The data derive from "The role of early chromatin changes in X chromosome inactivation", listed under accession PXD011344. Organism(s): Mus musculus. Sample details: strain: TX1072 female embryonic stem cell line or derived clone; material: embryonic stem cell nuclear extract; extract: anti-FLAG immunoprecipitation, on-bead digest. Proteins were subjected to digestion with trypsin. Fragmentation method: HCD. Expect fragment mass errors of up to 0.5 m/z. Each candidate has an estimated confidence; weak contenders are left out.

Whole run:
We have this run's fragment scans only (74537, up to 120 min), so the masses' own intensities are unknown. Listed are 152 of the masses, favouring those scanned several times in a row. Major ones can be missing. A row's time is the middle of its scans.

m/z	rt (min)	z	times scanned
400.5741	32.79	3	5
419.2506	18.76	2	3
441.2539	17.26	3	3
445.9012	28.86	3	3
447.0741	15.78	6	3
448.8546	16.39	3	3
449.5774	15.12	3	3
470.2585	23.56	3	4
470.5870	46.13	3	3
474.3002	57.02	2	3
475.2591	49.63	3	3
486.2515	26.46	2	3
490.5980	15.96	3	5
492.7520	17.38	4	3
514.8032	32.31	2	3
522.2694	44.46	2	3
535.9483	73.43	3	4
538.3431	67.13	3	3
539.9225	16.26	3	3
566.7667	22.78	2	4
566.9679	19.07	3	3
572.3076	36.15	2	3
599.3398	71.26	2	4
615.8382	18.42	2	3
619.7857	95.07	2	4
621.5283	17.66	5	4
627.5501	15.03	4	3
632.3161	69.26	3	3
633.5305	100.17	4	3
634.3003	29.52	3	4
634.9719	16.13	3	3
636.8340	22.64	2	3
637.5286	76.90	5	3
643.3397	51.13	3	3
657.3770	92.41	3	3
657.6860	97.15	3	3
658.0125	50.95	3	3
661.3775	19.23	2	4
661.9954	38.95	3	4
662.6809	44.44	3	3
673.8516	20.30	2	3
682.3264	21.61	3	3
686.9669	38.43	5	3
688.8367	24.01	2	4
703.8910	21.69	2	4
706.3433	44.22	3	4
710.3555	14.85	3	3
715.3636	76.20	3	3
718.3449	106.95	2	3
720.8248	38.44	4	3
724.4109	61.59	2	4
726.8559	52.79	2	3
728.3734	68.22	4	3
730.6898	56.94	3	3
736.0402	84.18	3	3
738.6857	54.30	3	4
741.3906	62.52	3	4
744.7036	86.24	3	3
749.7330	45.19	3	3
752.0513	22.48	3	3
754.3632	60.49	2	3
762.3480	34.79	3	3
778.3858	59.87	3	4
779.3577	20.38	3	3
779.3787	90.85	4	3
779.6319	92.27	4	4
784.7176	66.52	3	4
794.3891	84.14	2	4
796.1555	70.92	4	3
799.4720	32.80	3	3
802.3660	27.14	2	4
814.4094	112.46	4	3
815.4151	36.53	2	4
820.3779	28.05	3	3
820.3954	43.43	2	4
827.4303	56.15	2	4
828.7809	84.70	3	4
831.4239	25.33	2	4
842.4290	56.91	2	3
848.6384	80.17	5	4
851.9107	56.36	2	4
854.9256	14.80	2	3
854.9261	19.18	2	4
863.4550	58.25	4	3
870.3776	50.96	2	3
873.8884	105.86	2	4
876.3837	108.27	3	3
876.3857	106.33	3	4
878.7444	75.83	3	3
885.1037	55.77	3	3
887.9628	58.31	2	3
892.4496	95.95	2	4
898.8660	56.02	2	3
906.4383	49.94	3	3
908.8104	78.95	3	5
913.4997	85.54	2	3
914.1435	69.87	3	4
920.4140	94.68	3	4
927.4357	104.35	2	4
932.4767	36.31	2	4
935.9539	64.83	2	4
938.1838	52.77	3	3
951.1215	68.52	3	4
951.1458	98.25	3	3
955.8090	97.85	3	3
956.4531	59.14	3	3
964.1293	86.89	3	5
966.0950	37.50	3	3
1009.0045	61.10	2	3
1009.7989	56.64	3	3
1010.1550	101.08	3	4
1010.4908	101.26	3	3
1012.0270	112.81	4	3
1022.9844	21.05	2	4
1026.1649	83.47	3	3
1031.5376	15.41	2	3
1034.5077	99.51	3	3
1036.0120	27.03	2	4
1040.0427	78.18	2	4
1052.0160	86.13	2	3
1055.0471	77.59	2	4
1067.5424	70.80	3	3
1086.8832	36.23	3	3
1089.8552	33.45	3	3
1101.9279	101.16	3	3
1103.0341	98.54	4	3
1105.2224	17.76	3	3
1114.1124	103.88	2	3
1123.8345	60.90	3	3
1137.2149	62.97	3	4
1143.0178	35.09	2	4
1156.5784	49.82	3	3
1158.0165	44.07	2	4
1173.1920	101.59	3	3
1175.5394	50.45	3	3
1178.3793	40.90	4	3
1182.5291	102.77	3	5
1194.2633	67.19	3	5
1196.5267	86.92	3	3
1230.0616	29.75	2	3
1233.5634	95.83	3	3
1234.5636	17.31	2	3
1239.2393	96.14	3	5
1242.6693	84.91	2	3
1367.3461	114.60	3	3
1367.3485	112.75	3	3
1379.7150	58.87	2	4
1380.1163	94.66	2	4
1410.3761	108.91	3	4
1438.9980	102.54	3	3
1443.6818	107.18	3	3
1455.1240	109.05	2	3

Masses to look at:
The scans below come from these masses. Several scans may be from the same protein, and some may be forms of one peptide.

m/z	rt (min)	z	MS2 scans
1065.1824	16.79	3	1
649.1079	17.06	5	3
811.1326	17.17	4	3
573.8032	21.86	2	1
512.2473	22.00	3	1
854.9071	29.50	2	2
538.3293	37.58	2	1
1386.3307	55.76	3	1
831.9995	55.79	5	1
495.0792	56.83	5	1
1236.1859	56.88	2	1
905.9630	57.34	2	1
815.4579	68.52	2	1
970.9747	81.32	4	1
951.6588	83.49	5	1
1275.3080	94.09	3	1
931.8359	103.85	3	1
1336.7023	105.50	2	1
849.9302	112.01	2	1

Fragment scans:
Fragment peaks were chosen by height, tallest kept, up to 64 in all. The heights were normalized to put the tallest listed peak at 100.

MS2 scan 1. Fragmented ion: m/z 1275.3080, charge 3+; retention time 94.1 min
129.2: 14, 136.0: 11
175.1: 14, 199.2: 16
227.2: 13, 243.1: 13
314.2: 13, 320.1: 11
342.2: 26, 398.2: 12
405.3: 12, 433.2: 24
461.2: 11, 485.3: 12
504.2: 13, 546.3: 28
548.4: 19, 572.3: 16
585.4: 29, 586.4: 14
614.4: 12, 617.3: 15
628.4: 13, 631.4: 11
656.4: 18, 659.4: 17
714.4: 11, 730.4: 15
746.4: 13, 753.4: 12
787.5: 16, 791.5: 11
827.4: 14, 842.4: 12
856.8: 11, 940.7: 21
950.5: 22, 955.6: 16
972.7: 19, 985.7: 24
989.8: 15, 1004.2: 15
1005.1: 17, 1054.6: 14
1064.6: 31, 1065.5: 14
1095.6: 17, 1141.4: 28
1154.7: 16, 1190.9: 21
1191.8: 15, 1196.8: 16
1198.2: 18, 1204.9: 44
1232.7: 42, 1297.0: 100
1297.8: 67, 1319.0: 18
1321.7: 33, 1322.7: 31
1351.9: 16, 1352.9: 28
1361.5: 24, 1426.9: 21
ID: LIDFGIANQMQPDTTSIVKDSQVGTVNYMAPEAIR via the M+1 peak
How sure: 0.30
Not ruled out: LIDFGIANQMQPDTTSIVKDSQVGTVN[+0.9840]YMAPEAIR - 0.25; LIDFGIANQMQPDTTSIVKDSQ[+0.9840]VGTVNYMAPEAIR - 0.15; LIDFGIANQMQ[+0.9840]PDTTSIVKDSQVGTVNYMAPEAIR - 0.15
From: Dual specificity protein kinase TTK (Ttk, P35761)
Matched peaks, taking the likeliest candidate:
129.2: 14 [?], 136.0: 11 [immonium Y]
175.1: 14 [y1], 199.2: 16 [a2]
227.2: 13 [b2], 243.1: 13 [?]
314.2: 13 [a3], 320.1: 11 [?]
342.2: 26 [b3], 398.2: 12 [?]
405.3: 12 [?], 433.2: 24 [?]
461.2: 11 [?], 485.3: 12 [?]
504.2: 13 [?], 546.3: 28 [b5]
548.4: 19 [?], 572.3: 16 [?]
585.4: 29 [y5], 586.4: 14 [y5 iso1]
614.4: 12 [?], 617.3: 15 [?]
628.4: 13 [?], 631.4: 11 [a6]
656.4: 18 [y6], 659.4: 17 [b6]
714.4: 11 [?], 730.4: 15 [b7]
746.4: 13 [?], 753.4: 12 [?]
787.5: 16 [y7], 791.5: 11 [?]
827.4: 14 [b8-NH3], 842.4: 12 [?]
856.8: 11 [?], 940.7: 21 [?]
950.5: 22 [y8], 955.6: 16 [b9-NH3]
972.7: 19 [?], 985.7: 24 [?]
989.8: 15 [y18²⁺], 1004.2: 15 [?]
1005.1: 17 [?], 1054.6: 14 [?]
1064.6: 31 [y9], 1065.5: 14 [y9 iso1]
1095.6: 17 [?], 1141.4: 28 [?]
1154.7: 16 [?], 1190.9: 21 [y22²⁺]
1191.8: 15 [?], 1196.8: 16 [?]
1198.2: 18 [?], 1204.9: 44 [?]
1232.7: 42 [?], 1297.0: 100 [y24²⁺]
1297.8: 67 [?], 1319.0: 18 [?]
1321.7: 33 [y12], 1322.7: 31 [y12 iso1]
1351.9: 16 [y25-H2O²⁺], 1352.9: 28 [?]
1361.5: 24 [?], 1426.9: 21 [?]

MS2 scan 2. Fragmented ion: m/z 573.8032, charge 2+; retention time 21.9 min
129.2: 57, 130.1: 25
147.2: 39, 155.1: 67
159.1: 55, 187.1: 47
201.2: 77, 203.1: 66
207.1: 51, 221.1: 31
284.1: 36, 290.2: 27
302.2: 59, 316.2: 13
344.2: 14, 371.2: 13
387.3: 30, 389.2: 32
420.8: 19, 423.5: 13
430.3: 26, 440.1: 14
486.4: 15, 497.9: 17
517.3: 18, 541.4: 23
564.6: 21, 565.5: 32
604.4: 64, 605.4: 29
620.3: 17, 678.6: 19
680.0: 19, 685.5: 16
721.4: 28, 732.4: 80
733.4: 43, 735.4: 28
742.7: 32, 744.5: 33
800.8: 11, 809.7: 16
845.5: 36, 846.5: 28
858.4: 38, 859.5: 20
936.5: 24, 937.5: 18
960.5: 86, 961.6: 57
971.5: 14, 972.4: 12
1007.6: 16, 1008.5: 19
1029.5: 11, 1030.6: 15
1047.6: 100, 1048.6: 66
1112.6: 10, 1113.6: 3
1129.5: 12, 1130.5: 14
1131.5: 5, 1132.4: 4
ID: VSDIQSQLEK
How sure: 0.99
From: ATP-dependent RNA helicase DDX18 (Ddx18, Q8K363)
Matched peaks:
129.2: 57 [y1-H2O], 130.1: 25 [?]
147.2: 39 [y1], 155.1: 67 [?]
159.1: 55 [a2], 187.1: 47 [b2]
201.2: 77 [?], 203.1: 66 [?]
207.1: 51 [?], 221.1: 31 [?]
284.1: 36 [b3-H2O], 290.2: 27 [?]
302.2: 59 [b3], 316.2: 13 [?]
344.2: 14 [?], 371.2: 13 [y3-H2O]
387.3: 30 [a4], 389.2: 32 [y3]
420.8: 19 [?], 423.5: 13 [y7²⁺]
430.3: 26 [?], 440.1: 14 [?]
486.4: 15 [?], 497.9: 17 [?]
517.3: 18 [y4], 541.4: 23 [?]
564.6: 21 [prec-H2O²⁺], 565.5: 32 [?]
604.4: 64 [y5], 605.4: 29 [y5 iso1]
620.3: 17 [?], 678.6: 19 [?]
680.0: 19 [?], 685.5: 16 [?]
721.4: 28 [?], 732.4: 80 [y6]
733.4: 43 [y6 iso1], 735.4: 28 [?]
742.7: 32 [?], 744.5: 33 [?]
800.8: 11 [?], 809.7: 16 [?]
845.5: 36 [y7], 846.5: 28 [?]
858.4: 38 [?], 859.5: 20 [?]
936.5: 24 [?], 937.5: 18 [?]
960.5: 86 [y8], 961.6: 57 [y8 iso1]
971.5: 14 [?], 972.4: 12 [?]
1007.6: 16 [?], 1008.5: 19 [?]
1029.5: 11 [y9-H2O], 1030.6: 15 [?]
1047.6: 100 [y9], 1048.6: 66 [y9 iso1]
1112.6: 10 [?], 1113.6: 3 [?]
1129.5: 12 [?], 1130.5: 14 [?]
1131.5: 5 [?], 1132.4: 4 [?]

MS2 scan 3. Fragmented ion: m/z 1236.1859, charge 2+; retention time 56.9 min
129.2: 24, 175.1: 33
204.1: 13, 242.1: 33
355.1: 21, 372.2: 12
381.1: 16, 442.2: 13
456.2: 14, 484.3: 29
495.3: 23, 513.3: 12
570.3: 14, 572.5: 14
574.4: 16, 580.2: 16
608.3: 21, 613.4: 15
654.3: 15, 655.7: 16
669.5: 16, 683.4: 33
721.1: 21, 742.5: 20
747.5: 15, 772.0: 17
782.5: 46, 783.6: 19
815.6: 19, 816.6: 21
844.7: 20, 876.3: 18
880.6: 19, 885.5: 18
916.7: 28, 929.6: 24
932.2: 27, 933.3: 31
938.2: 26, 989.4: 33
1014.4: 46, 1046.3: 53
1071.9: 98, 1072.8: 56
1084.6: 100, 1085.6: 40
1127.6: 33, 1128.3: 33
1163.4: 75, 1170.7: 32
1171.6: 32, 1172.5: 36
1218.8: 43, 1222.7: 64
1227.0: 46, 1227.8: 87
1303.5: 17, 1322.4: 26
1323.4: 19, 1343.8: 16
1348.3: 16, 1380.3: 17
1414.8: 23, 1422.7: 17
ID: LQIELGKFKAEHDQLLLNYAK
How sure: 0.99
From: Lamin-B1 (Lmnb1, P14733)
Matched peaks:
129.2: 24 [y1-H2O], 175.1: 33 [?]
204.1: 13 [?], 242.1: 33 [b2]
355.1: 21 [b3], 372.2: 12 [?]
381.1: 16 [y3], 442.2: 13 [?]
456.2: 14 [a4], 484.3: 29 [b4]
495.3: 23 [y4], 513.3: 12 [?]
570.3: 14 [?], 572.5: 14 [?]
574.4: 16 [?], 580.2: 16 [b5-NH3]
608.3: 21 [y5], 613.4: 15 [?]
654.3: 15 [b6], 655.7: 16 [?]
669.5: 16 [?], 683.4: 33 [?]
721.1: 21 [?], 742.5: 20 [?]
747.5: 15 [?], 772.0: 17 [y13²⁺]
782.5: 46 [b7], 783.6: 19 [b7 iso1]
815.6: 19 [?], 816.6: 21 [y7-H2O]
844.7: 20 [?], 876.3: 18 [?]
880.6: 19 [?], 885.5: 18 [?]
916.7: 28 [?], 929.6: 24 [b8]
932.2: 27 [?], 933.3: 31 [?]
938.2: 26 [y16²⁺], 989.4: 33 [b17²⁺]
1014.4: 46 [?], 1046.3: 53 [b18²⁺]
1071.9: 98 [?], 1072.8: 56 [?]
1084.6: 100 [?], 1085.6: 40 [?]
1127.6: 33 [b19²⁺], 1128.3: 33 [?]
1163.4: 75 [b20²⁺], 1170.7: 32 [?]
1171.6: 32 [?], 1172.5: 36 [?]
1218.8: 43 [?], 1222.7: 64 [?]
1227.0: 46 [prec-H2O²⁺], 1227.8: 87 [?]
1303.5: 17 [?], 1322.4: 26 [?]
1323.4: 19 [?], 1343.8: 16 [y11]
1348.3: 16 [?], 1380.3: 17 [?]
1414.8: 23 [y12], 1422.7: 17 [?]

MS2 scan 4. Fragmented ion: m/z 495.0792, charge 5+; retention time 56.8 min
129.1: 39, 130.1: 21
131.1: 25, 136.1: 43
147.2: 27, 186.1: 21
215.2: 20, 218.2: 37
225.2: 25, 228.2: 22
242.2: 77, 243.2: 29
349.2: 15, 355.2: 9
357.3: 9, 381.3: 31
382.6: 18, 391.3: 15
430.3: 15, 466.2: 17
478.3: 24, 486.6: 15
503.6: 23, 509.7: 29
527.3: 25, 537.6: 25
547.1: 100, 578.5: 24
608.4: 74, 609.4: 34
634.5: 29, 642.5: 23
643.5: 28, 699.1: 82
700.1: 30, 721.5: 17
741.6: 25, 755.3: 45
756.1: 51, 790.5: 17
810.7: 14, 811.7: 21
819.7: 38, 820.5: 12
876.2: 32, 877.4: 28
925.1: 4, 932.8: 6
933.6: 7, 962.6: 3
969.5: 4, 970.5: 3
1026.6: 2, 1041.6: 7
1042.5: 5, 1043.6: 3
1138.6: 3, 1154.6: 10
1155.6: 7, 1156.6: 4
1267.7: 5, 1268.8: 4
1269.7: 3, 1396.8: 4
Same neutral mass as scan 3, in a different charge state and at about the same time. Shared peaks include that scan's b2, b3, y3 and y5.
ID: LQIELGKFKAEHDQLLLNYAK
How sure: 0.99
From: Lamin-B1 (Lmnb1, P14733)
Matched peaks:
129.1: 39 [y1-H2O], 130.1: 21 [?]
131.1: 25 [?], 136.1: 43 [immonium Y]
147.2: 27 [y1], 186.1: 21 [?]
215.2: 20 [?], 218.2: 37 [y2]
225.2: 25 [b2-NH3], 228.2: 22 [?]
242.2: 77 [b2], 243.2: 29 [?]
349.2: 15 [?], 355.2: 9 [b3]
357.3: 9 [?], 381.3: 31 [y3]
382.6: 18 [?], 391.3: 15 [?]
430.3: 15 [?], 466.2: 17 [?]
478.3: 24 [y4-NH3], 486.6: 15 [?]
503.6: 23 [?], 509.7: 29 [?]
527.3: 25 [?], 537.6: 25 [?]
547.1: 100 [b14³⁺], 578.5: 24 [?]
608.4: 74 [y5], 609.4: 34 [y5 iso1]
634.5: 29 [?], 642.5: 23 [?]
643.5: 28 [?], 699.1: 82 [y12-H2O²⁺]
700.1: 30 [?], 721.5: 17 [y6]
741.6: 25 [?], 755.3: 45 [b13²⁺]
756.1: 51 [?], 790.5: 17 [?]
810.7: 14 [b14-H2O²⁺], 811.7: 21 [?]
819.7: 38 [b14²⁺], 820.5: 12 [?]
876.2: 32 [b15²⁺], 877.4: 28 [?]
925.1: 4 [?], 932.8: 6 [b16²⁺]
933.6: 7 [?], 962.6: 3 [y8]
969.5: 4 [?], 970.5: 3 [?]
1026.6: 2 [?], 1041.6: 7 [?]
1042.5: 5 [?], 1043.6: 3 [?]
1138.6: 3 [?], 1154.6: 10 [?]
1155.6: 7 [?], 1156.6: 4 [?]
1267.7: 5 [?], 1268.8: 4 [?]
1269.7: 3 [?], 1396.8: 4 [y12-H2O]

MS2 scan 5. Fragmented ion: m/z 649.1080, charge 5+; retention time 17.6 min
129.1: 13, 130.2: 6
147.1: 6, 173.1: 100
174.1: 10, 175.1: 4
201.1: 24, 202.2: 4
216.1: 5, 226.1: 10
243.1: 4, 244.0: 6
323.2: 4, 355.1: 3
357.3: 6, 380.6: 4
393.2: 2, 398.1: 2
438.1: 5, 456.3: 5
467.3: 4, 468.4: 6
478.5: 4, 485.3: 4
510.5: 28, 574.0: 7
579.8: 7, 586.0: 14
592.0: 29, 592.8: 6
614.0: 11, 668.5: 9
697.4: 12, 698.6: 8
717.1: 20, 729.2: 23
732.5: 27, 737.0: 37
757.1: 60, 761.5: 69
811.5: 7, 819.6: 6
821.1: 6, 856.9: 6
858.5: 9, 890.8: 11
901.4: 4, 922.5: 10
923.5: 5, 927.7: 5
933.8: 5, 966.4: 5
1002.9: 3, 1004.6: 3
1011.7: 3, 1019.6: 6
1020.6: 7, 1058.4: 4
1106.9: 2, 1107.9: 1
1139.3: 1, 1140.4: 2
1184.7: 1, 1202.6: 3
ID: SLENETLNKEEDCHS[+79.9663]PTSKPPKPDQPLK
How sure: 0.75
Not ruled out: SLENETLNKEEDCHSPTS[+79.9663]KPPKPDQPLK - 0.05
From: Eukaryotic translation initiation factor 4B (Eif4b, Q8BGD9)
Matched peaks, taking the likeliest candidate:
129.1: 13 [y1-H2O], 130.2: 6 [?]
147.1: 6 [y1], 173.1: 100 [a2]
174.1: 10 [?], 175.1: 4 [?]
201.1: 24 [b2], 202.2: 4 [?]
216.1: 5 [?], 226.1: 10 [?]
243.1: 4 [?], 244.0: 6 [?]
323.2: 4 [?], 355.1: 3 [?]
357.3: 6 [y3], 380.6: 4 [?]
393.2: 2 [?], 398.1: 2 [?]
438.1: 5 [?], 456.3: 5 [?]
467.3: 4 [y4-H2O], 468.4: 6 [y4-NH3]
478.5: 4 [?], 485.3: 4 [y4]
510.5: 28 [y9²⁺], 574.0: 7 [?]
579.8: 7 [?], 586.0: 14 [?]
592.0: 29 [?], 592.8: 6 [?]
614.0: 11 [y16³⁺], 668.5: 9 [y12²⁺]
697.4: 12 [y6], 698.6: 8 [?]
717.1: 20 [y13²⁺], 729.2: 23 [?]
732.5: 27 [y19-H2O³⁺], 737.0: 37 [?]
757.1: 60 [?], 761.5: 69 [?]
811.5: 7 [?], 819.6: 6 [?]
821.1: 6 [?], 856.9: 6 [?]
858.5: 9 [?], 890.8: 11 [y23³⁺]
901.4: 4 [b8], 922.5: 10 [y8]
923.5: 5 [y8 iso1], 927.7: 5 [?]
933.8: 5 [?], 966.4: 5 [?]
1002.9: 3 [?], 1004.6: 3 [b17²⁺]
1011.7: 3 [?], 1019.6: 6 [y9]
1020.6: 7 [?], 1058.4: 4 [?]
1106.9: 2 [?], 1107.9: 1 [?]
1139.3: 1 [?], 1140.4: 2 [?]
1184.7: 1 [?], 1202.6: 3 [?]

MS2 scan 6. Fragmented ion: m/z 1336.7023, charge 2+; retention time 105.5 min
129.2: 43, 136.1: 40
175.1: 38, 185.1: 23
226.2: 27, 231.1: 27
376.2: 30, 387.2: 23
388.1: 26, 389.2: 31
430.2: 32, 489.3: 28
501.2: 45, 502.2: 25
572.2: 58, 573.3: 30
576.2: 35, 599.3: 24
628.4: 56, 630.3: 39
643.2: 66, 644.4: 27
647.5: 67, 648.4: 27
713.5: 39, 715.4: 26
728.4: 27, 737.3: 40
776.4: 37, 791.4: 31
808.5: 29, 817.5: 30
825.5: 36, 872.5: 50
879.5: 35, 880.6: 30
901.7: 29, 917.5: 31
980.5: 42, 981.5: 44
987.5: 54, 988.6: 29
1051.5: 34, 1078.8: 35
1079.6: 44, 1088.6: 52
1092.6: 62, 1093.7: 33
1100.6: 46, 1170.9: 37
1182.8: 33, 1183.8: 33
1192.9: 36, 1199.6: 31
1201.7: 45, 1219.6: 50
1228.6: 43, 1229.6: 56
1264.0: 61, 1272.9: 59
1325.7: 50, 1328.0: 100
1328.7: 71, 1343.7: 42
ID: KSLEGDLEDLKDQIAQLEASLSAAK
How sure: 0.99
From: Lamin-B1 (Lmnb1, P14733)
Matched peaks:
129.2: 43 [y1-H2O], 136.1: 40 [?]
175.1: 38 [?], 185.1: 23 [?]
226.2: 27 [?], 231.1: 27 [?]
376.2: 30 [y4], 387.2: 23 [?]
388.1: 26 [?], 389.2: 31 [?]
430.2: 32 [?], 489.3: 28 [y5]
501.2: 45 [?], 502.2: 25 [?]
572.2: 58 [?], 573.3: 30 [?]
576.2: 35 [y6], 599.3: 24 [?]
628.4: 56 [?], 630.3: 39 [b6]
643.2: 66 [?], 644.4: 27 [?]
647.5: 67 [y7], 648.4: 27 [y7 iso1]
713.5: 39 [?], 715.4: 26 [a7]
728.4: 27 [?], 737.3: 40 [?]
776.4: 37 [y8], 791.4: 31 [?]
808.5: 29 [?], 817.5: 30 [?]
825.5: 36 [?], 872.5: 50 [b8]
879.5: 35 [?], 880.6: 30 [?]
901.7: 29 [?], 917.5: 31 [?]
980.5: 42 [?], 981.5: 44 [?]
987.5: 54 [b9], 988.6: 29 [b9 iso1]
1051.5: 34 [?], 1078.8: 35 [?]
1079.6: 44 [y20²⁺], 1088.6: 52 [y11]
1092.6: 62 [?], 1093.7: 33 [?]
1100.6: 46 [b10], 1170.9: 37 [?]
1182.8: 33 [?], 1183.8: 33 [?]
1192.9: 36 [?], 1199.6: 31 [?]
1201.7: 45 [y12], 1219.6: 50 [?]
1228.6: 43 [b11], 1229.6: 56 [?]
1264.0: 61 [?], 1272.9: 59 [y24²⁺]
1325.7: 50 [?], 1328.0: 100 [prec-H2O²⁺]
1328.7: 71 [?], 1343.7: 42 [b12]

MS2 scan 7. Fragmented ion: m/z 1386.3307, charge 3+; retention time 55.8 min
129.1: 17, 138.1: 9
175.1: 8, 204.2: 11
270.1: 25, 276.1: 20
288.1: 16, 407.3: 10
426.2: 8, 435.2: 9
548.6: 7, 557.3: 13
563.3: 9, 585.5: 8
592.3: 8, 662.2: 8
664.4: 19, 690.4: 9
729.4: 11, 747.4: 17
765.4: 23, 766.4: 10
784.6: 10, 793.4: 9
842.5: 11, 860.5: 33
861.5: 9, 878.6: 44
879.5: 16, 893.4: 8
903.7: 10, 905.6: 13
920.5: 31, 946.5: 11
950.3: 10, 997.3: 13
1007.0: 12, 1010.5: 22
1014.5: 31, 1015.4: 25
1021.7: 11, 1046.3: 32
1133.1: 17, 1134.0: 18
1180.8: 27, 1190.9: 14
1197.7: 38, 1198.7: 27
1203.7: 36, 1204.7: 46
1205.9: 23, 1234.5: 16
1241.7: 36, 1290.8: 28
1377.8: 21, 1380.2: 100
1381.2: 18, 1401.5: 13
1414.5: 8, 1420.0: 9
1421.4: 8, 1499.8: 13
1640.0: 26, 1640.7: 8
ID: STVFKTTIPEEEEEEEEEPIGVAVEEERFHQQGAPR via the M+1 peak
How sure: 0.90
From: Lamin-B1 (Lmnb1, P14733)
Matched peaks:
129.1: 17 [?], 138.1: 9 [?]
175.1: 8 [y1], 204.2: 11 [?]
270.1: 25 [b3-H2O], 276.1: 20 [?]
288.1: 16 [b3], 407.3: 10 [a4]
426.2: 8 [?], 435.2: 9 [b4]
548.6: 7 [?], 557.3: 13 [?]
563.3: 9 [b5], 585.5: 8 [?]
592.3: 8 [?], 662.2: 8 [?]
664.4: 19 [b6], 690.4: 9 [?]
729.4: 11 [?], 747.4: 17 [b7-H2O]
765.4: 23 [b7], 766.4: 10 [b7 iso1]
784.6: 10 [?], 793.4: 9 [y7]
842.5: 11 [?], 860.5: 33 [b8-H2O]
861.5: 9 [?], 878.6: 44 [b8]
879.5: 16 [b8 iso1], 893.4: 8 [?]
903.7: 10 [?], 905.6: 13 [y16²⁺]
920.5: 31 [?], 946.5: 11 [?]
950.3: 10 [?], 997.3: 13 [?]
1007.0: 12 [?], 1010.5: 22 [y18²⁺]
1014.5: 31 [?], 1015.4: 25 [?]
1021.7: 11 [?], 1046.3: 32 [?]
1133.1: 17 [?], 1134.0: 18 [?]
1180.8: 27 [?], 1190.9: 14 [?]
1197.7: 38 [?], 1198.7: 27 [?]
1203.7: 36 [y21²⁺], 1204.7: 46 [?]
1205.9: 23 [?], 1234.5: 16 [?]
1241.7: 36 [y32³⁺], 1290.8: 28 [?]
1377.8: 21 [?], 1380.2: 100 [prec-H2O³⁺]
1381.2: 18 [?], 1401.5: 13 [b25²⁺]
1414.5: 8 [?], 1420.0: 9 [?]
1421.4: 8 [?], 1499.8: 13 [?]
1640.0: 26 [y28²⁺], 1640.7: 8 [?]

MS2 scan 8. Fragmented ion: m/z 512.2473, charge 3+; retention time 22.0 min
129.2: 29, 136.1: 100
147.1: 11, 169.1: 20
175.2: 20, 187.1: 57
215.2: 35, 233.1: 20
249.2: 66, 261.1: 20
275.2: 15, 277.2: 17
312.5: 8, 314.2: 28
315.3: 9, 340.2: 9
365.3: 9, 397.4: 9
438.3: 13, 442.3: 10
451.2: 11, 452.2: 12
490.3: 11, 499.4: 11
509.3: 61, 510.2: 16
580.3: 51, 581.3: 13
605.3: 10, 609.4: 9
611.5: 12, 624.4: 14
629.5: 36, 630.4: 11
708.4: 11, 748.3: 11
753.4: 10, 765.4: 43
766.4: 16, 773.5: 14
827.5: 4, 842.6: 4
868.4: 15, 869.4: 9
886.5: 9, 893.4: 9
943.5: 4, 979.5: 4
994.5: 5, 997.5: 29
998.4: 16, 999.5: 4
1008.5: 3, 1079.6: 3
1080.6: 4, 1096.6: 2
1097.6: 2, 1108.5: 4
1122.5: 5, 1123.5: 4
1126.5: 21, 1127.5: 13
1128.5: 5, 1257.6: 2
ID: VDVVGATQGQAGSCSR
How sure: 0.99
From: Eukaryotic translation initiation factor 4B (Eif4b, Q8BGD9)
Matched peaks:
129.2: 29 [?], 136.1: 100 [?]
147.1: 11 [?], 169.1: 20 [?]
175.2: 20 [y1], 187.1: 57 [a2]
215.2: 35 [b2], 233.1: 20 [?]
249.2: 66 [?], 261.1: 20 [?]
275.2: 15 [?], 277.2: 17 [?]
312.5: 8 [?], 314.2: 28 [b3]
315.3: 9 [?], 340.2: 9 [?]
365.3: 9 [y3], 397.4: 9 [?]
438.3: 13 [y9-H2O²⁺], 442.3: 10 [a5]
451.2: 11 [?], 452.2: 12 [y4]
490.3: 11 [?], 499.4: 11 [?]
509.3: 61 [y5], 510.2: 16 [y5 iso1]
580.3: 51 [y6], 581.3: 13 [y6 iso1]
605.3: 10 [?], 609.4: 9 [?]
611.5: 12 [y13²⁺], 624.4: 14 [b7-H2O]
629.5: 36 [?], 630.4: 11 [?]
708.4: 11 [y7], 748.3: 11 [?]
753.4: 10 [b8-NH3], 765.4: 43 [y8]
766.4: 16 [y8 iso1], 773.5: 14 [?]
827.5: 4 [b9], 842.6: 4 [?]
868.4: 15 [?], 869.4: 9 [?]
886.5: 9 [?], 893.4: 9 [y9]
943.5: 4 [?], 979.5: 4 [?]
994.5: 5 [y10], 997.5: 29 [?]
998.4: 16 [?], 999.5: 4 [?]
1008.5: 3 [b11-H2O], 1079.6: 3 [?]
1080.6: 4 [?], 1096.6: 2 [?]
1097.6: 2 [?], 1108.5: 4 [?]
1122.5: 5 [y12], 1123.5: 4 [y12 iso1]
1126.5: 21 [?], 1127.5: 13 [?]
1128.5: 5 [?], 1257.6: 2 [?]

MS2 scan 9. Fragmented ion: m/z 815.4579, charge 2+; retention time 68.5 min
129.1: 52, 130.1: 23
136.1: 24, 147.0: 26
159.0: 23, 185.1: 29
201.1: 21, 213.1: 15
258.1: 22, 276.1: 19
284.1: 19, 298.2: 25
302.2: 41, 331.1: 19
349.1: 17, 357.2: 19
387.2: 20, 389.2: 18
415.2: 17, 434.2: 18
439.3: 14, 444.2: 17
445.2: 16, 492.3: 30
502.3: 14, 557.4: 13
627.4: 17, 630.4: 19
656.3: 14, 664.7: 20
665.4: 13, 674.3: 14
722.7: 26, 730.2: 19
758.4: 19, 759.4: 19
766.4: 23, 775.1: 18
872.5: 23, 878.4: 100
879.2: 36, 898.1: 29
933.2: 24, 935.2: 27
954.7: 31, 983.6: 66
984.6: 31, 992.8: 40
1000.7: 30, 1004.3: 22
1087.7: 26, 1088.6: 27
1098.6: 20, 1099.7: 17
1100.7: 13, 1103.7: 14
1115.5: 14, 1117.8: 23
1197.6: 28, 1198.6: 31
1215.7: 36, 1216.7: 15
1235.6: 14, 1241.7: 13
Relative to scan 2, this peptide measures about 483.31 Da heavier. Shared peaks include that scan's b3, y1 and y3. Shifted by that mass: that scan's y4 to 1000.7 (y8 here), y5 to 1087.7 (y9 here), y6 to 1215.7 (y10 here).
ID: VSDIQSQLEKLIEK
How sure: 0.99
From: ATP-dependent RNA helicase DDX18 (Ddx18, Q8K363)
Matched peaks:
129.1: 52 [y1-H2O], 130.1: 23 [?]
136.1: 24 [?], 147.0: 26 [y1]
159.0: 23 [a2], 185.1: 29 [?]
201.1: 21 [?], 213.1: 15 [?]
258.1: 22 [y2-H2O], 276.1: 19 [y2]
284.1: 19 [b3-H2O], 298.2: 25 [?]
302.2: 41 [b3], 331.1: 19 [?]
349.1: 17 [?], 357.2: 19 [?]
387.2: 20 [a4], 389.2: 18 [y3]
415.2: 17 [b4], 434.2: 18 [?]
439.3: 14 [?], 444.2: 17 [?]
445.2: 16 [?], 492.3: 30 [?]
502.3: 14 [y4], 557.4: 13 [?]
627.4: 17 [?], 630.4: 19 [y5 or b6]
656.3: 14 [?], 664.7: 20 [?]
665.4: 13 [?], 674.3: 14 [?]
722.7: 26 [y12²⁺], 730.2: 19 [?]
758.4: 19 [b7], 759.4: 19 [y6]
766.4: 23 [?], 775.1: 18 [?]
872.5: 23 [y7], 878.4: 100 [?]
879.2: 36 [?], 898.1: 29 [?]
933.2: 24 [?], 935.2: 27 [?]
954.7: 31 [?], 983.6: 66 [b9-NH3 or y8-NH3]
984.6: 31 [?], 992.8: 40 [?]
1000.7: 30 [y8], 1004.3: 22 [?]
1087.7: 26 [y9], 1088.6: 27 [?]
1098.6: 20 [?], 1099.7: 17 [?]
1100.7: 13 [?], 1103.7: 14 [?]
1115.5: 14 [?], 1117.8: 23 [?]
1197.6: 28 [y10-H2O], 1198.6: 31 [?]
1215.7: 36 [y10], 1216.7: 15 [y10 iso1]
1235.6: 14 [?], 1241.7: 13 [b11]

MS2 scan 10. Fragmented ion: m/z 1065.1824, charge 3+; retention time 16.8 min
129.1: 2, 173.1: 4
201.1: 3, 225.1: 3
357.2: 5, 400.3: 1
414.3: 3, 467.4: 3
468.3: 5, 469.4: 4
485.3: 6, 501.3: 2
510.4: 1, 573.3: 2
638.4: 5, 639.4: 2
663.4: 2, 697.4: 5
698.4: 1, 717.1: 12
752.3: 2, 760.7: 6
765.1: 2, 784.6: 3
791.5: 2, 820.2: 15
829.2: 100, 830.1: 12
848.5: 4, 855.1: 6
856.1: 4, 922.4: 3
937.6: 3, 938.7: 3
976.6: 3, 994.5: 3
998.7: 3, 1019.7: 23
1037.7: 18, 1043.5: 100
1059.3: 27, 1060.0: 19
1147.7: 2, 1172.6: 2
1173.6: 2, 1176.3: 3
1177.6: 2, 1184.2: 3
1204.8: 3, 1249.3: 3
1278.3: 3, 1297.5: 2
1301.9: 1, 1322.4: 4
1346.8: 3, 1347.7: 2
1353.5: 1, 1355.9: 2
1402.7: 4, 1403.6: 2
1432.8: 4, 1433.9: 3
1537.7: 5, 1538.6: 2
ID: SLENETLNKEEDC[+31.9898]HSPTSKPPKPDQPLK
How sure: 0.35
From: Eukaryotic translation initiation factor 4B (Eif4b, Q8BGD9), if the peptide is right
Matched peaks:
129.1: 2 [y1-H2O], 173.1: 4 [a2]
201.1: 3 [b2], 225.1: 3 [?]
357.2: 5 [y3], 400.3: 1 [?]
414.3: 3 [?], 467.4: 3 [y4-H2O]
468.3: 5 [y4-NH3], 469.4: 4 [?]
485.3: 6 [y4], 501.3: 2 [?]
510.4: 1 [?], 573.3: 2 [b5]
638.4: 5 [?], 639.4: 2 [?]
663.4: 2 [?], 697.4: 5 [y6]
698.4: 1 [y6 iso1], 717.1: 12 [y13²⁺]
752.3: 2 [?], 760.7: 6 [?]
765.1: 2 [?], 784.6: 3 [?]
791.5: 2 [?], 820.2: 15 [y15-H2O²⁺]
829.2: 100 [y15²⁺], 830.1: 12 [?]
848.5: 4 [?], 855.1: 6 [?]
856.1: 4 [?], 922.4: 3 [?]
937.6: 3 [?], 938.7: 3 [?]
976.6: 3 [?], 994.5: 3 [?]
998.7: 3 [?], 1019.7: 23 [y9]
1037.7: 18 [?], 1043.5: 100 [?]
1059.3: 27 [prec-H2O³⁺], 1060.0: 19 [?]
1147.7: 2 [y10], 1172.6: 2 [?]
1173.6: 2 [?], 1176.3: 3 [?]
1177.6: 2 [?], 1184.2: 3 [?]
1204.8: 3 [?], 1249.3: 3 [b22²⁺]
1278.3: 3 [?], 1297.5: 2 [?]
1301.9: 1 [?], 1322.4: 4 [?]
1346.8: 3 [?], 1347.7: 2 [?]
1353.5: 1 [?], 1355.9: 2 [?]
1402.7: 4 [b12], 1403.6: 2 [b12 iso1]
1432.8: 4 [?], 1433.9: 3 [?]
1537.7: 5 [b13], 1538.6: 2 [b13 iso1]

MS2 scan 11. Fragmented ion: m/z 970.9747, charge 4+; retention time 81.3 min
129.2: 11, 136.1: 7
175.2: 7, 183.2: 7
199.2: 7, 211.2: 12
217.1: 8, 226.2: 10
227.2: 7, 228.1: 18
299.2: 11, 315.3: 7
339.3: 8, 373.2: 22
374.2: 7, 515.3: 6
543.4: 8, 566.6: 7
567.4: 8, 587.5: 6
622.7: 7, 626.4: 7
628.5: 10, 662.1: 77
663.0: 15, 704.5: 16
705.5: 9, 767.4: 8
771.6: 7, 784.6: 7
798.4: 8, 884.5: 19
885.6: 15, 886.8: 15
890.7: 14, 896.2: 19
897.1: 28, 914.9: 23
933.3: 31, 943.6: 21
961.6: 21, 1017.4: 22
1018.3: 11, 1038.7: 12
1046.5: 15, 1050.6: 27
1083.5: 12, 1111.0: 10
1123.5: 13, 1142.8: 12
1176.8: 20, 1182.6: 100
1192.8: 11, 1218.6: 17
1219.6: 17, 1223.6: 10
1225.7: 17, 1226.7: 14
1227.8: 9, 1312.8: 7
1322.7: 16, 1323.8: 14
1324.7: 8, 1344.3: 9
ID: VQSQESEATSWLSKEEPVPNSPFPPLMPLSHDTSK via the M+1 peak
How sure: 0.80
Not ruled out: VQSQESEATSWLSKEEPVPN[+0.9840]SPFPPLMPLSHDTSK - 0.05
From: Synaptojanin-1 (Synj1, Q8CHC4)
Matched peaks, taking the likeliest candidate:
129.2: 11 [y1-H2O], 136.1: 7 [?]
175.2: 7 [?], 183.2: 7 [?]
199.2: 7 [?], 211.2: 12 [b2-NH3]
217.1: 8 [y2-NH3], 226.2: 10 [?]
227.2: 7 [?], 228.1: 18 [b2]
299.2: 11 [?], 315.3: 7 [b3]
339.3: 8 [?], 373.2: 22 [?]
374.2: 7 [?], 515.3: 6 [?]
543.4: 8 [?], 566.6: 7 [?]
567.4: 8 [?], 587.5: 6 [y5]
622.7: 7 [y17³⁺], 626.4: 7 [?]
628.5: 10 [?], 662.1: 77 [y12²⁺]
663.0: 15 [?], 704.5: 16 [?]
705.5: 9 [?], 767.4: 8 [?]
771.6: 7 [?], 784.6: 7 [?]
798.4: 8 [?], 884.5: 19 [y8]
885.6: 15 [?], 886.8: 15 [?]
890.7: 14 [?], 896.2: 19 [?]
897.1: 28 [?], 914.9: 23 [?]
933.3: 31 [y17²⁺], 943.6: 21 [?]
961.6: 21 [?], 1017.4: 22 [?]
1018.3: 11 [?], 1038.7: 12 [?]
1046.5: 15 [?], 1050.6: 27 [?]
1083.5: 12 [?], 1111.0: 10 [?]
1123.5: 13 [?], 1142.8: 12 [?]
1176.8: 20 [?], 1182.6: 100 [b32³⁺]
1192.8: 11 [?], 1218.6: 17 [y33³⁺]
1219.6: 17 [?], 1223.6: 10 [?]
1225.7: 17 [y11], 1226.7: 14 [y11 iso1]
1227.8: 9 [?], 1312.8: 7 [?]
1322.7: 16 [y12], 1323.8: 14 [y12 iso1]
1324.7: 8 [?], 1344.3: 9 [?]

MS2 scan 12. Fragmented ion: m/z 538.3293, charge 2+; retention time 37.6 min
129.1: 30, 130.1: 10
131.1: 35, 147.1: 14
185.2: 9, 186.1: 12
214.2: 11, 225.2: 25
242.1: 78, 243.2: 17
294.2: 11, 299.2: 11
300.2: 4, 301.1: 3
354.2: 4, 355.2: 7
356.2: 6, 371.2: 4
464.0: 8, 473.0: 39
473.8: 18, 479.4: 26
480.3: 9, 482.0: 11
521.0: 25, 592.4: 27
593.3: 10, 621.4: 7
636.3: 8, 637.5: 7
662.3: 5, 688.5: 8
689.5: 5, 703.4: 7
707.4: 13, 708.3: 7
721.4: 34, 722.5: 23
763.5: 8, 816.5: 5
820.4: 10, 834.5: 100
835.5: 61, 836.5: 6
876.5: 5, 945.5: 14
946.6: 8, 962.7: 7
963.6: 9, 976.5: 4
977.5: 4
Against scan 4, this peptide measures about 1395.72 Da lighter. Recurring here: that scan's b2, b3 and y1.
ID: LQIELGKFK
How sure: 0.99
From: Lamin-B1 (Lmnb1, P14733)
Matched peaks:
129.1: 30 [y1-H2O], 130.1: 10 [?]
131.1: 35 [?], 147.1: 14 [y1]
185.2: 9 [?], 186.1: 12 [?]
214.2: 11 [a2], 225.2: 25 [b2-NH3]
242.1: 78 [b2], 243.2: 17 [?]
294.2: 11 [y2], 299.2: 11 [?]
300.2: 4 [?], 301.1: 3 [?]
354.2: 4 [?], 355.2: 7 [b3]
356.2: 6 [?], 371.2: 4 [?]
464.0: 8 [?], 473.0: 39 [?]
473.8: 18 [?], 479.4: 26 [y4]
480.3: 9 [y4 iso1], 482.0: 11 [y8²⁺]
521.0: 25 [?], 592.4: 27 [y5]
593.3: 10 [y5 iso1], 621.4: 7 [?]
636.3: 8 [b6-H2O], 637.5: 7 [?]
662.3: 5 [?], 688.5: 8 [?]
689.5: 5 [?], 703.4: 7 [y6-H2O]
707.4: 13 [?], 708.3: 7 [?]
721.4: 34 [y6], 722.5: 23 [?]
763.5: 8 [?], 816.5: 5 [y7-H2O]
820.4: 10 [?], 834.5: 100 [y7]
835.5: 61 [y7 iso1], 836.5: 6 [?]
876.5: 5 [?], 945.5: 14 [y8-NH3]
946.6: 8 [y8-NH3 iso1], 962.7: 7 [y8]
963.6: 9 [?], 976.5: 4 [?]
977.5: 4 [?]

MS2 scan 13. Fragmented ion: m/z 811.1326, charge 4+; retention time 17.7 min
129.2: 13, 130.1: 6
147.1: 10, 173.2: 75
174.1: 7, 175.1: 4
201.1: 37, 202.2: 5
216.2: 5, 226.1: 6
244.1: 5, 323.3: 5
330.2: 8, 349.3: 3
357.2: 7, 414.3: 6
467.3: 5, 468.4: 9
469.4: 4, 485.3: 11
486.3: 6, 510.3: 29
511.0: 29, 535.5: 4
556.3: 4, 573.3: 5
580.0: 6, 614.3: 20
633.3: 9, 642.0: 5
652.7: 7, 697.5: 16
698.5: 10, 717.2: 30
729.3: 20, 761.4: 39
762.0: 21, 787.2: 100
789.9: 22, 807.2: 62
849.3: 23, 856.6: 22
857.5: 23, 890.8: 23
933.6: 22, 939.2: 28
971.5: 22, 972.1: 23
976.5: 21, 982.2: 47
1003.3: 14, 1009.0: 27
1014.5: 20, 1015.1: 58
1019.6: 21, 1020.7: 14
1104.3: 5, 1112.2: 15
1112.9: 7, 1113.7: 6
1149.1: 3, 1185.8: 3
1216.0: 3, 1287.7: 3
ID: SLENETLNKEEDCHS[+79.9663]PTSKPPKPDQPLK
How sure: 0.80
From: Eukaryotic translation initiation factor 4B (Eif4b, Q8BGD9), if the peptide is right
Matched peaks:
129.2: 13 [y1-H2O], 130.1: 6 [?]
147.1: 10 [y1], 173.2: 75 [a2]
174.1: 7 [?], 175.1: 4 [?]
201.1: 37 [b2], 202.2: 5 [?]
216.2: 5 [?], 226.1: 6 [?]
244.1: 5 [?], 323.3: 5 [?]
330.2: 8 [b3], 349.3: 3 [y6²⁺]
357.2: 7 [y3], 414.3: 6 [?]
467.3: 5 [y4-H2O], 468.4: 9 [?]
469.4: 4 [?], 485.3: 11 [y4]
486.3: 6 [?], 510.3: 29 [y9²⁺]
511.0: 29 [?], 535.5: 4 [?]
556.3: 4 [b5-NH3], 573.3: 5 [b5]
580.0: 6 [?], 614.3: 20 [y16³⁺]
633.3: 9 [?], 642.0: 5 [?]
652.7: 7 [?], 697.5: 16 [y6]
698.5: 10 [?], 717.2: 30 [y13²⁺]
729.3: 20 [?], 761.4: 39 [?]
762.0: 21 [?], 787.2: 100 [?]
789.9: 22 [?], 807.2: 62 [?]
849.3: 23 [b22³⁺], 856.6: 22 [b15-H3PO4²⁺]
857.5: 23 [?], 890.8: 23 [y23³⁺]
933.6: 22 [y24³⁺], 939.2: 28 [?]
971.5: 22 [y25³⁺], 972.1: 23 [?]
976.5: 21 [?], 982.2: 47 [?]
1003.3: 14 [?], 1009.0: 27 [?]
1014.5: 20 [y26³⁺], 1015.1: 58 [?]
1019.6: 21 [y9], 1020.7: 14 [y9 iso1]
1104.3: 5 [?], 1112.2: 15 [b19²⁺]
1112.9: 7 [?], 1113.7: 6 [?]
1149.1: 3 [?], 1185.8: 3 [?]
1216.0: 3 [?], 1287.7: 3 [b11]

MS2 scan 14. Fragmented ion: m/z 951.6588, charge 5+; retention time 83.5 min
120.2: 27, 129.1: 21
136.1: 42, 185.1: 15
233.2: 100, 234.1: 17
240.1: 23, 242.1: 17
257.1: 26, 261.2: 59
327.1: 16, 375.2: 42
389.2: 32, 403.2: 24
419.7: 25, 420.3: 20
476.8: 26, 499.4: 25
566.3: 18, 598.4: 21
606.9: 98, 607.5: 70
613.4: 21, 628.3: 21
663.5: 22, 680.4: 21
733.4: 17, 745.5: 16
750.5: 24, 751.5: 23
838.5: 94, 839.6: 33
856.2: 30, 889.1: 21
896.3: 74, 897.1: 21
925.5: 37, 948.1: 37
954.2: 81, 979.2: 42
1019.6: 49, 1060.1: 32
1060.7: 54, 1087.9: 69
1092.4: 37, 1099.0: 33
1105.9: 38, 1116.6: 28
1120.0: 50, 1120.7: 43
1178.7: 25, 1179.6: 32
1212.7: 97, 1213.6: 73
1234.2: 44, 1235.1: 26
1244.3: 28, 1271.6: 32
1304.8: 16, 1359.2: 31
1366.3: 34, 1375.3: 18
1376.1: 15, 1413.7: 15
ID: unassigned

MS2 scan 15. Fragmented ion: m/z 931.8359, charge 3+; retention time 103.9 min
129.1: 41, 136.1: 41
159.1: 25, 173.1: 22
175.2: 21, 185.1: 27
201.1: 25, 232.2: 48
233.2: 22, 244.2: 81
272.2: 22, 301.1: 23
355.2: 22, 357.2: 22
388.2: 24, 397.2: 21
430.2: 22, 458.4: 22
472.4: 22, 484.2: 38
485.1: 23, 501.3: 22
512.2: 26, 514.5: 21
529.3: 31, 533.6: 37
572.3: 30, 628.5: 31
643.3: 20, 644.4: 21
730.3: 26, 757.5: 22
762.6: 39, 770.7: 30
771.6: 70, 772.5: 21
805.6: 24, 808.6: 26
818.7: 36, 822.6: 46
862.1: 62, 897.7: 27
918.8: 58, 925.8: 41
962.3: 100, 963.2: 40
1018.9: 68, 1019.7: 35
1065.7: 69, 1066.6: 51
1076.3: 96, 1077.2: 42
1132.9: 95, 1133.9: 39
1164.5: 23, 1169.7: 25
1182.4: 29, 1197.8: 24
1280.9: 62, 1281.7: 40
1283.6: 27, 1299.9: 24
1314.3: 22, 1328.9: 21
ID: LDGNELDLSLSDLNEVPVKELAALPK via the M+1 peak
How sure: 0.85
From: Leucine-rich repeat-containing protein 59 (Lrrc59, Q922Q8)
Matched peaks:
129.1: 41 [y1-H2O], 136.1: 41 [?]
159.1: 25 [?], 173.1: 22 [?]
175.2: 21 [?], 185.1: 27 [?]
201.1: 25 [a2], 232.2: 48 [?]
233.2: 22 [?], 244.2: 81 [y2]
272.2: 22 [?], 301.1: 23 [?]
355.2: 22 [?], 357.2: 22 [y3]
388.2: 24 [?], 397.2: 21 [?]
430.2: 22 [?], 458.4: 22 [?]
472.4: 22 [?], 484.2: 38 [?]
485.1: 23 [?], 501.3: 22 [a5]
512.2: 26 [b5-NH3], 514.5: 21 [?]
529.3: 31 [b5], 533.6: 37 [y10²⁺]
572.3: 30 [?], 628.5: 31 [?]
643.3: 20 [?], 644.4: 21 [?]
730.3: 26 [?], 757.5: 22 [b7]
762.6: 39 [?], 770.7: 30 [?]
771.6: 70 [?], 772.5: 21 [?]
805.6: 24 [?], 808.6: 26 [?]
818.7: 36 [y15²⁺], 822.6: 46 [?]
862.1: 62 [y16²⁺], 897.7: 27 [?]
918.8: 58 [y17²⁺], 925.8: 41 [prec-H2O³⁺]
962.3: 100 [y18²⁺], 963.2: 40 [?]
1018.9: 68 [y19²⁺], 1019.7: 35 [?]
1065.7: 69 [y10], 1066.6: 51 [y10 iso1]
1076.3: 96 [y20²⁺], 1077.2: 42 [?]
1132.9: 95 [y21²⁺], 1133.9: 39 [?]
1164.5: 23 [?], 1169.7: 25 [?]
1182.4: 29 [?], 1197.8: 24 [?]
1280.9: 62 [?], 1281.7: 40 [?]
1283.6: 27 [?], 1299.9: 24 [?]
1314.3: 22 [?], 1328.9: 21 [?]

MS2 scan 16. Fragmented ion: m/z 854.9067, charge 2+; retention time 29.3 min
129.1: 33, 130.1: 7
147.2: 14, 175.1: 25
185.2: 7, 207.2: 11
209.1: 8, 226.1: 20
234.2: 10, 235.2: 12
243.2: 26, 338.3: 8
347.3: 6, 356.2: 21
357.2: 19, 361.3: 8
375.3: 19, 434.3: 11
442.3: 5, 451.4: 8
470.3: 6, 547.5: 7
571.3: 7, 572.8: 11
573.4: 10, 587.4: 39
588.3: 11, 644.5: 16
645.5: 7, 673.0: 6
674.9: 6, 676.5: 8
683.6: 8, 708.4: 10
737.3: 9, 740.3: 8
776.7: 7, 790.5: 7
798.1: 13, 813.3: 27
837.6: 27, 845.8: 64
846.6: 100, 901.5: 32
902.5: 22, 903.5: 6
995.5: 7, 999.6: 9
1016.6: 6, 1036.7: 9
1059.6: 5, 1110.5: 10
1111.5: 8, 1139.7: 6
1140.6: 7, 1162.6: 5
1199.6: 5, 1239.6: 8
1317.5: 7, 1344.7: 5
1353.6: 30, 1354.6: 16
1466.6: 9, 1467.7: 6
ID: NKINEDCTDELSLSK
How sure: 0.99
From: Dual specificity protein kinase TTK (Ttk, P35761)
Matched peaks:
129.1: 33 [y1-H2O], 130.1: 7 [?]
147.2: 14 [y1], 175.1: 25 [?]
185.2: 7 [?], 207.2: 11 [?]
209.1: 8 [?], 226.1: 20 [b2-NH3]
234.2: 10 [y2], 235.2: 12 [?]
243.2: 26 [b2], 338.3: 8 [b3-H2O]
347.3: 6 [y3], 356.2: 21 [b3]
357.2: 19 [?], 361.3: 8 [?]
375.3: 19 [?], 434.3: 11 [y4]
442.3: 5 [a4], 451.4: 8 [?]
470.3: 6 [b4], 547.5: 7 [y5]
571.3: 7 [a5], 572.8: 11 [?]
573.4: 10 [?], 587.4: 39 [?]
588.3: 11 [?], 644.5: 16 [?]
645.5: 7 [?], 673.0: 6 [?]
674.9: 6 [?], 676.5: 8 [y6]
683.6: 8 [?], 708.4: 10 [?]
737.3: 9 [?], 740.3: 8 [?]
776.7: 7 [?], 790.5: 7 [?]
798.1: 13 [y14²⁺], 813.3: 27 [?]
837.6: 27 [?], 845.8: 64 [prec-H2O²⁺]
846.6: 100 [?], 901.5: 32 [?]
902.5: 22 [?], 903.5: 6 [?]
995.5: 7 [y9], 999.6: 9 [?]
1016.6: 6 [?], 1036.7: 9 [?]
1059.6: 5 [?], 1110.5: 10 [y10]
1111.5: 8 [y10 iso1], 1139.7: 6 [?]
1140.6: 7 [?], 1162.6: 5 [b10]
1199.6: 5 [?], 1239.6: 8 [y11]
1317.5: 7 [?], 1344.7: 5 [b12-H2O]
1353.6: 30 [y12], 1354.6: 16 [y12 iso1]
1466.6: 9 [y13], 1467.7: 6 [y13 iso1]

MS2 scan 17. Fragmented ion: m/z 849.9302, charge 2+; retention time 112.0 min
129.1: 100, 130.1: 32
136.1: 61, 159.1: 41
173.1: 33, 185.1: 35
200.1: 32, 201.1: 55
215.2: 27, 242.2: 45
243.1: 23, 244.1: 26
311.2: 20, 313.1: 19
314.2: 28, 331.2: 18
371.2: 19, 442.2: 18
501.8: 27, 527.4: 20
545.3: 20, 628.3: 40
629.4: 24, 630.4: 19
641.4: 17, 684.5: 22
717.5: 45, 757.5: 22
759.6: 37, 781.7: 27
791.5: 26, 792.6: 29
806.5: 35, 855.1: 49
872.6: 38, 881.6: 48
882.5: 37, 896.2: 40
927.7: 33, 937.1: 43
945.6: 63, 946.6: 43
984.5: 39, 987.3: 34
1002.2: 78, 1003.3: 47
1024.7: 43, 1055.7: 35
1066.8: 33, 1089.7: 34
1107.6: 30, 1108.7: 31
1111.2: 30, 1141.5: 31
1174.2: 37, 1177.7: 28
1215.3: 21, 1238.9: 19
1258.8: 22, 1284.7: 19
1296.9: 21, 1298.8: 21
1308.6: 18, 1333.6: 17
ID: not identified

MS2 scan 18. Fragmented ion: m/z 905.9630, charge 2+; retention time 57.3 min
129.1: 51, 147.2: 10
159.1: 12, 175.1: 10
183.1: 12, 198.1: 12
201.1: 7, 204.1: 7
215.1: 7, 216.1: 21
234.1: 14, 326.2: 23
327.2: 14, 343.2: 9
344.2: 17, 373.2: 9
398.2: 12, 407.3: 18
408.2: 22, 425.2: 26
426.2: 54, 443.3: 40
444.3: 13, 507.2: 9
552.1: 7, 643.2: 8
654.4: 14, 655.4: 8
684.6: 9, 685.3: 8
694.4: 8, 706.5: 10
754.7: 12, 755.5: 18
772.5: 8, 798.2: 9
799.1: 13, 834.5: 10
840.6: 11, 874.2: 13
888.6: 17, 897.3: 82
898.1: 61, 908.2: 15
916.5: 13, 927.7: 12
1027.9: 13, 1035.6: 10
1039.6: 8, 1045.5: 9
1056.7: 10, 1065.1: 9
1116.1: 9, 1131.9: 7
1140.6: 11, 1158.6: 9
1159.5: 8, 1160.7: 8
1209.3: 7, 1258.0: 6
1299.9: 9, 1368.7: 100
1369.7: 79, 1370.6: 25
ID: QSKVPLNQFDFSWSK
How sure: 0.99
From: ATP-dependent RNA helicase DDX18 (Ddx18, Q8K363)
Matched peaks:
129.1: 51 [y1-H2O], 147.2: 10 [y1]
159.1: 12 [immonium W], 175.1: 10 [?]
183.1: 12 [?], 198.1: 12 [b2-H2O]
201.1: 7 [?], 204.1: 7 [?]
215.1: 7 [?], 216.1: 21 [b2]
234.1: 14 [y2], 326.2: 23 [b3-H2O]
327.2: 14 [?], 343.2: 9 [?]
344.2: 17 [b3], 373.2: 9 [?]
398.2: 12 [?], 407.3: 18 [?]
408.2: 22 [?], 425.2: 26 [b4-H2O]
426.2: 54 [b4-NH3], 443.3: 40 [b4]
444.3: 13 [b4 iso1], 507.2: 9 [y4]
552.1: 7 [?], 643.2: 8 [?]
654.4: 14 [y5], 655.4: 8 [?]
684.6: 9 [?], 685.3: 8 [y11²⁺]
694.4: 8 [?], 706.5: 10 [?]
754.7: 12 [?], 755.5: 18 [?]
772.5: 8 [?], 798.2: 9 [?]
799.1: 13 [?], 834.5: 10 [?]
840.6: 11 [?], 874.2: 13 [?]
888.6: 17 [?], 897.3: 82 [prec-H2O²⁺]
898.1: 61 [?], 908.2: 15 [?]
916.5: 13 [y7], 927.7: 12 [?]
1027.9: 13 [?], 1035.6: 10 [?]
1039.6: 8 [?], 1045.5: 9 [?]
1056.7: 10 [?], 1065.1: 9 [?]
1116.1: 9 [?], 1131.9: 7 [?]
1140.6: 11 [b10-NH3], 1158.6: 9 [y9]
1159.5: 8 [y9 iso1], 1160.7: 8 [?]
1209.3: 7 [?], 1258.0: 6 [?]
1299.9: 9 [?], 1368.7: 100 [y11]
1369.7: 79 [y11 iso1], 1370.6: 25 [?]

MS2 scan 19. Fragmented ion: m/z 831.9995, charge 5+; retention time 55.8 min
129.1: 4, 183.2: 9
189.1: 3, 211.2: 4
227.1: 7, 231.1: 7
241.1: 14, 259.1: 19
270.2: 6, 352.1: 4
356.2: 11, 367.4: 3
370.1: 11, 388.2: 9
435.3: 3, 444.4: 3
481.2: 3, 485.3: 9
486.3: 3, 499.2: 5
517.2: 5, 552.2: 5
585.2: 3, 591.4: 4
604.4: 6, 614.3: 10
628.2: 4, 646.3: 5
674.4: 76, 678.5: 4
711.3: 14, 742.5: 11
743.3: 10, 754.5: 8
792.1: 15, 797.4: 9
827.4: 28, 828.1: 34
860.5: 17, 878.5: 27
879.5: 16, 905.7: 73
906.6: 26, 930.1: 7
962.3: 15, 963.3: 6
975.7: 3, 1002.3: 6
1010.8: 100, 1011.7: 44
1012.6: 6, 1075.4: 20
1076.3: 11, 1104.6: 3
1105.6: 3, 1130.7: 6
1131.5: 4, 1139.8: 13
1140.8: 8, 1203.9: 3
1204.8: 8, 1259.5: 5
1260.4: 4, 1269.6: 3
ID: STVFKTTIPEEEEEEEEEPIGVAVEEERFHQQGAPR
How sure: 0.90
From: Lamin-B1 (Lmnb1, P14733)
Matched peaks:
129.1: 4 [?], 183.2: 9 [?]
189.1: 3 [b2], 211.2: 4 [?]
227.1: 7 [?], 231.1: 7 [?]
241.1: 14 [?], 259.1: 19 [?]
270.2: 6 [b3-H2O], 352.1: 4 [?]
356.2: 11 [?], 367.4: 3 [?]
370.1: 11 [?], 388.2: 9 [?]
435.3: 3 [b4], 444.4: 3 [?]
481.2: 3 [?], 485.3: 9 [?]
486.3: 3 [?], 499.2: 5 [?]
517.2: 5 [?], 552.2: 5 [?]
585.2: 3 [?], 591.4: 4 [?]
604.4: 6 [?], 614.3: 10 [?]
628.2: 4 [?], 646.3: 5 [b6-H2O]
674.4: 76 [y18³⁺], 678.5: 4 [?]
711.3: 14 [?], 742.5: 11 [y12²⁺]
743.3: 10 [?], 754.5: 8 [?]
792.1: 15 [y13²⁺], 797.4: 9 [?]
827.4: 28 [y14²⁺], 828.1: 34 [?]
860.5: 17 [b8-H2O], 878.5: 27 [b8]
879.5: 16 [b8 iso1], 905.7: 73 [y16²⁺]
906.6: 26 [?], 930.1: 7 [?]
962.3: 15 [y17²⁺], 963.3: 6 [?]
975.7: 3 [b9], 1002.3: 6 [?]
1010.8: 100 [y18²⁺], 1011.7: 44 [?]
1012.6: 6 [?], 1075.4: 20 [y19²⁺]
1076.3: 11 [?], 1104.6: 3 [b10]
1105.6: 3 [b10 iso1], 1130.7: 6 [y20-H2O²⁺]
1131.5: 4 [?], 1139.8: 13 [y20²⁺]
1140.8: 8 [?], 1203.9: 3 [?]
1204.8: 8 [?], 1259.5: 5 [?]
1260.4: 4 [?], 1269.6: 3 [?]

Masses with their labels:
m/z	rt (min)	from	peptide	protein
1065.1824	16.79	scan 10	SLENETLNKEEDC[+31.9898]HSPTSKPPKPDQPLK (only a guess)	Eif4b, if the peptide is right
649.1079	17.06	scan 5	SLENETLNKEEDCHS[+79.9663]PTSKPPKPDQPLK (site uncertain)	Eif4b
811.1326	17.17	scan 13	SLENETLNKEEDCHS[+79.9663]PTSKPPKPDQPLK (uncertain)	Eif4b, if the peptide is right
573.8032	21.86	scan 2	VSDIQSQLEK	Ddx18
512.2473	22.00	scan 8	VDVVGATQGQAGSCSR	Eif4b
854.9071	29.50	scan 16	NKINEDCTDELSLSK	Ttk
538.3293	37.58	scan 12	LQIELGKFK	Lmnb1
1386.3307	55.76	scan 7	STVFKTTIPEEEEEEEEEPIGVAVEEERFHQQGAPR via the M+1 peak	Lmnb1
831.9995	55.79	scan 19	STVFKTTIPEEEEEEEEEPIGVAVEEERFHQQGAPR	Lmnb1
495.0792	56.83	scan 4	LQIELGKFKAEHDQLLLNYAK	Lmnb1
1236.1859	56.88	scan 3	LQIELGKFKAEHDQLLLNYAK	Lmnb1
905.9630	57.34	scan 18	QSKVPLNQFDFSWSK	Ddx18
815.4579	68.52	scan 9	VSDIQSQLEKLIEK	Ddx18
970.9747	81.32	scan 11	VQSQESEATSWLSKEEPVPNSPFPPLMPLSHDTSK via the M+1 peak (uncertain)	Synj1
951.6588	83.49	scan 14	unlabelled	-
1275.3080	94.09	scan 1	LIDFGIANQMQPDTTSIVKDSQVGTVNYMAPEAIR via the M+1 peak (modification uncertain)	Ttk
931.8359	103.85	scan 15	LDGNELDLSLSDLNEVPVKELAALPK via the M+1 peak	Lrrc59
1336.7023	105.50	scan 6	KSLEGDLEDLKDQIAQLEASLSAAK	Lmnb1
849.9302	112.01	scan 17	unlabelled	-

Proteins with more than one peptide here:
- Scans 1 and 16: 2 peptides of Dual specificity protein kinase TTK (Ttk, P35761). These scans cover residues 25-39 and 661-695 of its 856 residues.
- Scans 2, 9 and 18: 3 peptides of ATP-dependent RNA helicase DDX18 (Ddx18, Q8K363). These scans cover residues 533-561 of its 660 residues.
- Scans 3, 4, 6, 7, 12 and 19: 4 peptides of Lamin-B1 (Lmnb1, P14733). These scans cover residues 104-124, 158-182 and 544-579 of its 588 residues.
- Scans 5 and 8: 2 peptides of Eukaryotic translation initiation factor 4B (Eif4b, Q8BGD9). These scans cover residues 445-472 and 530-545 of its 611 residues. Scans 10 and 13 may belong here too.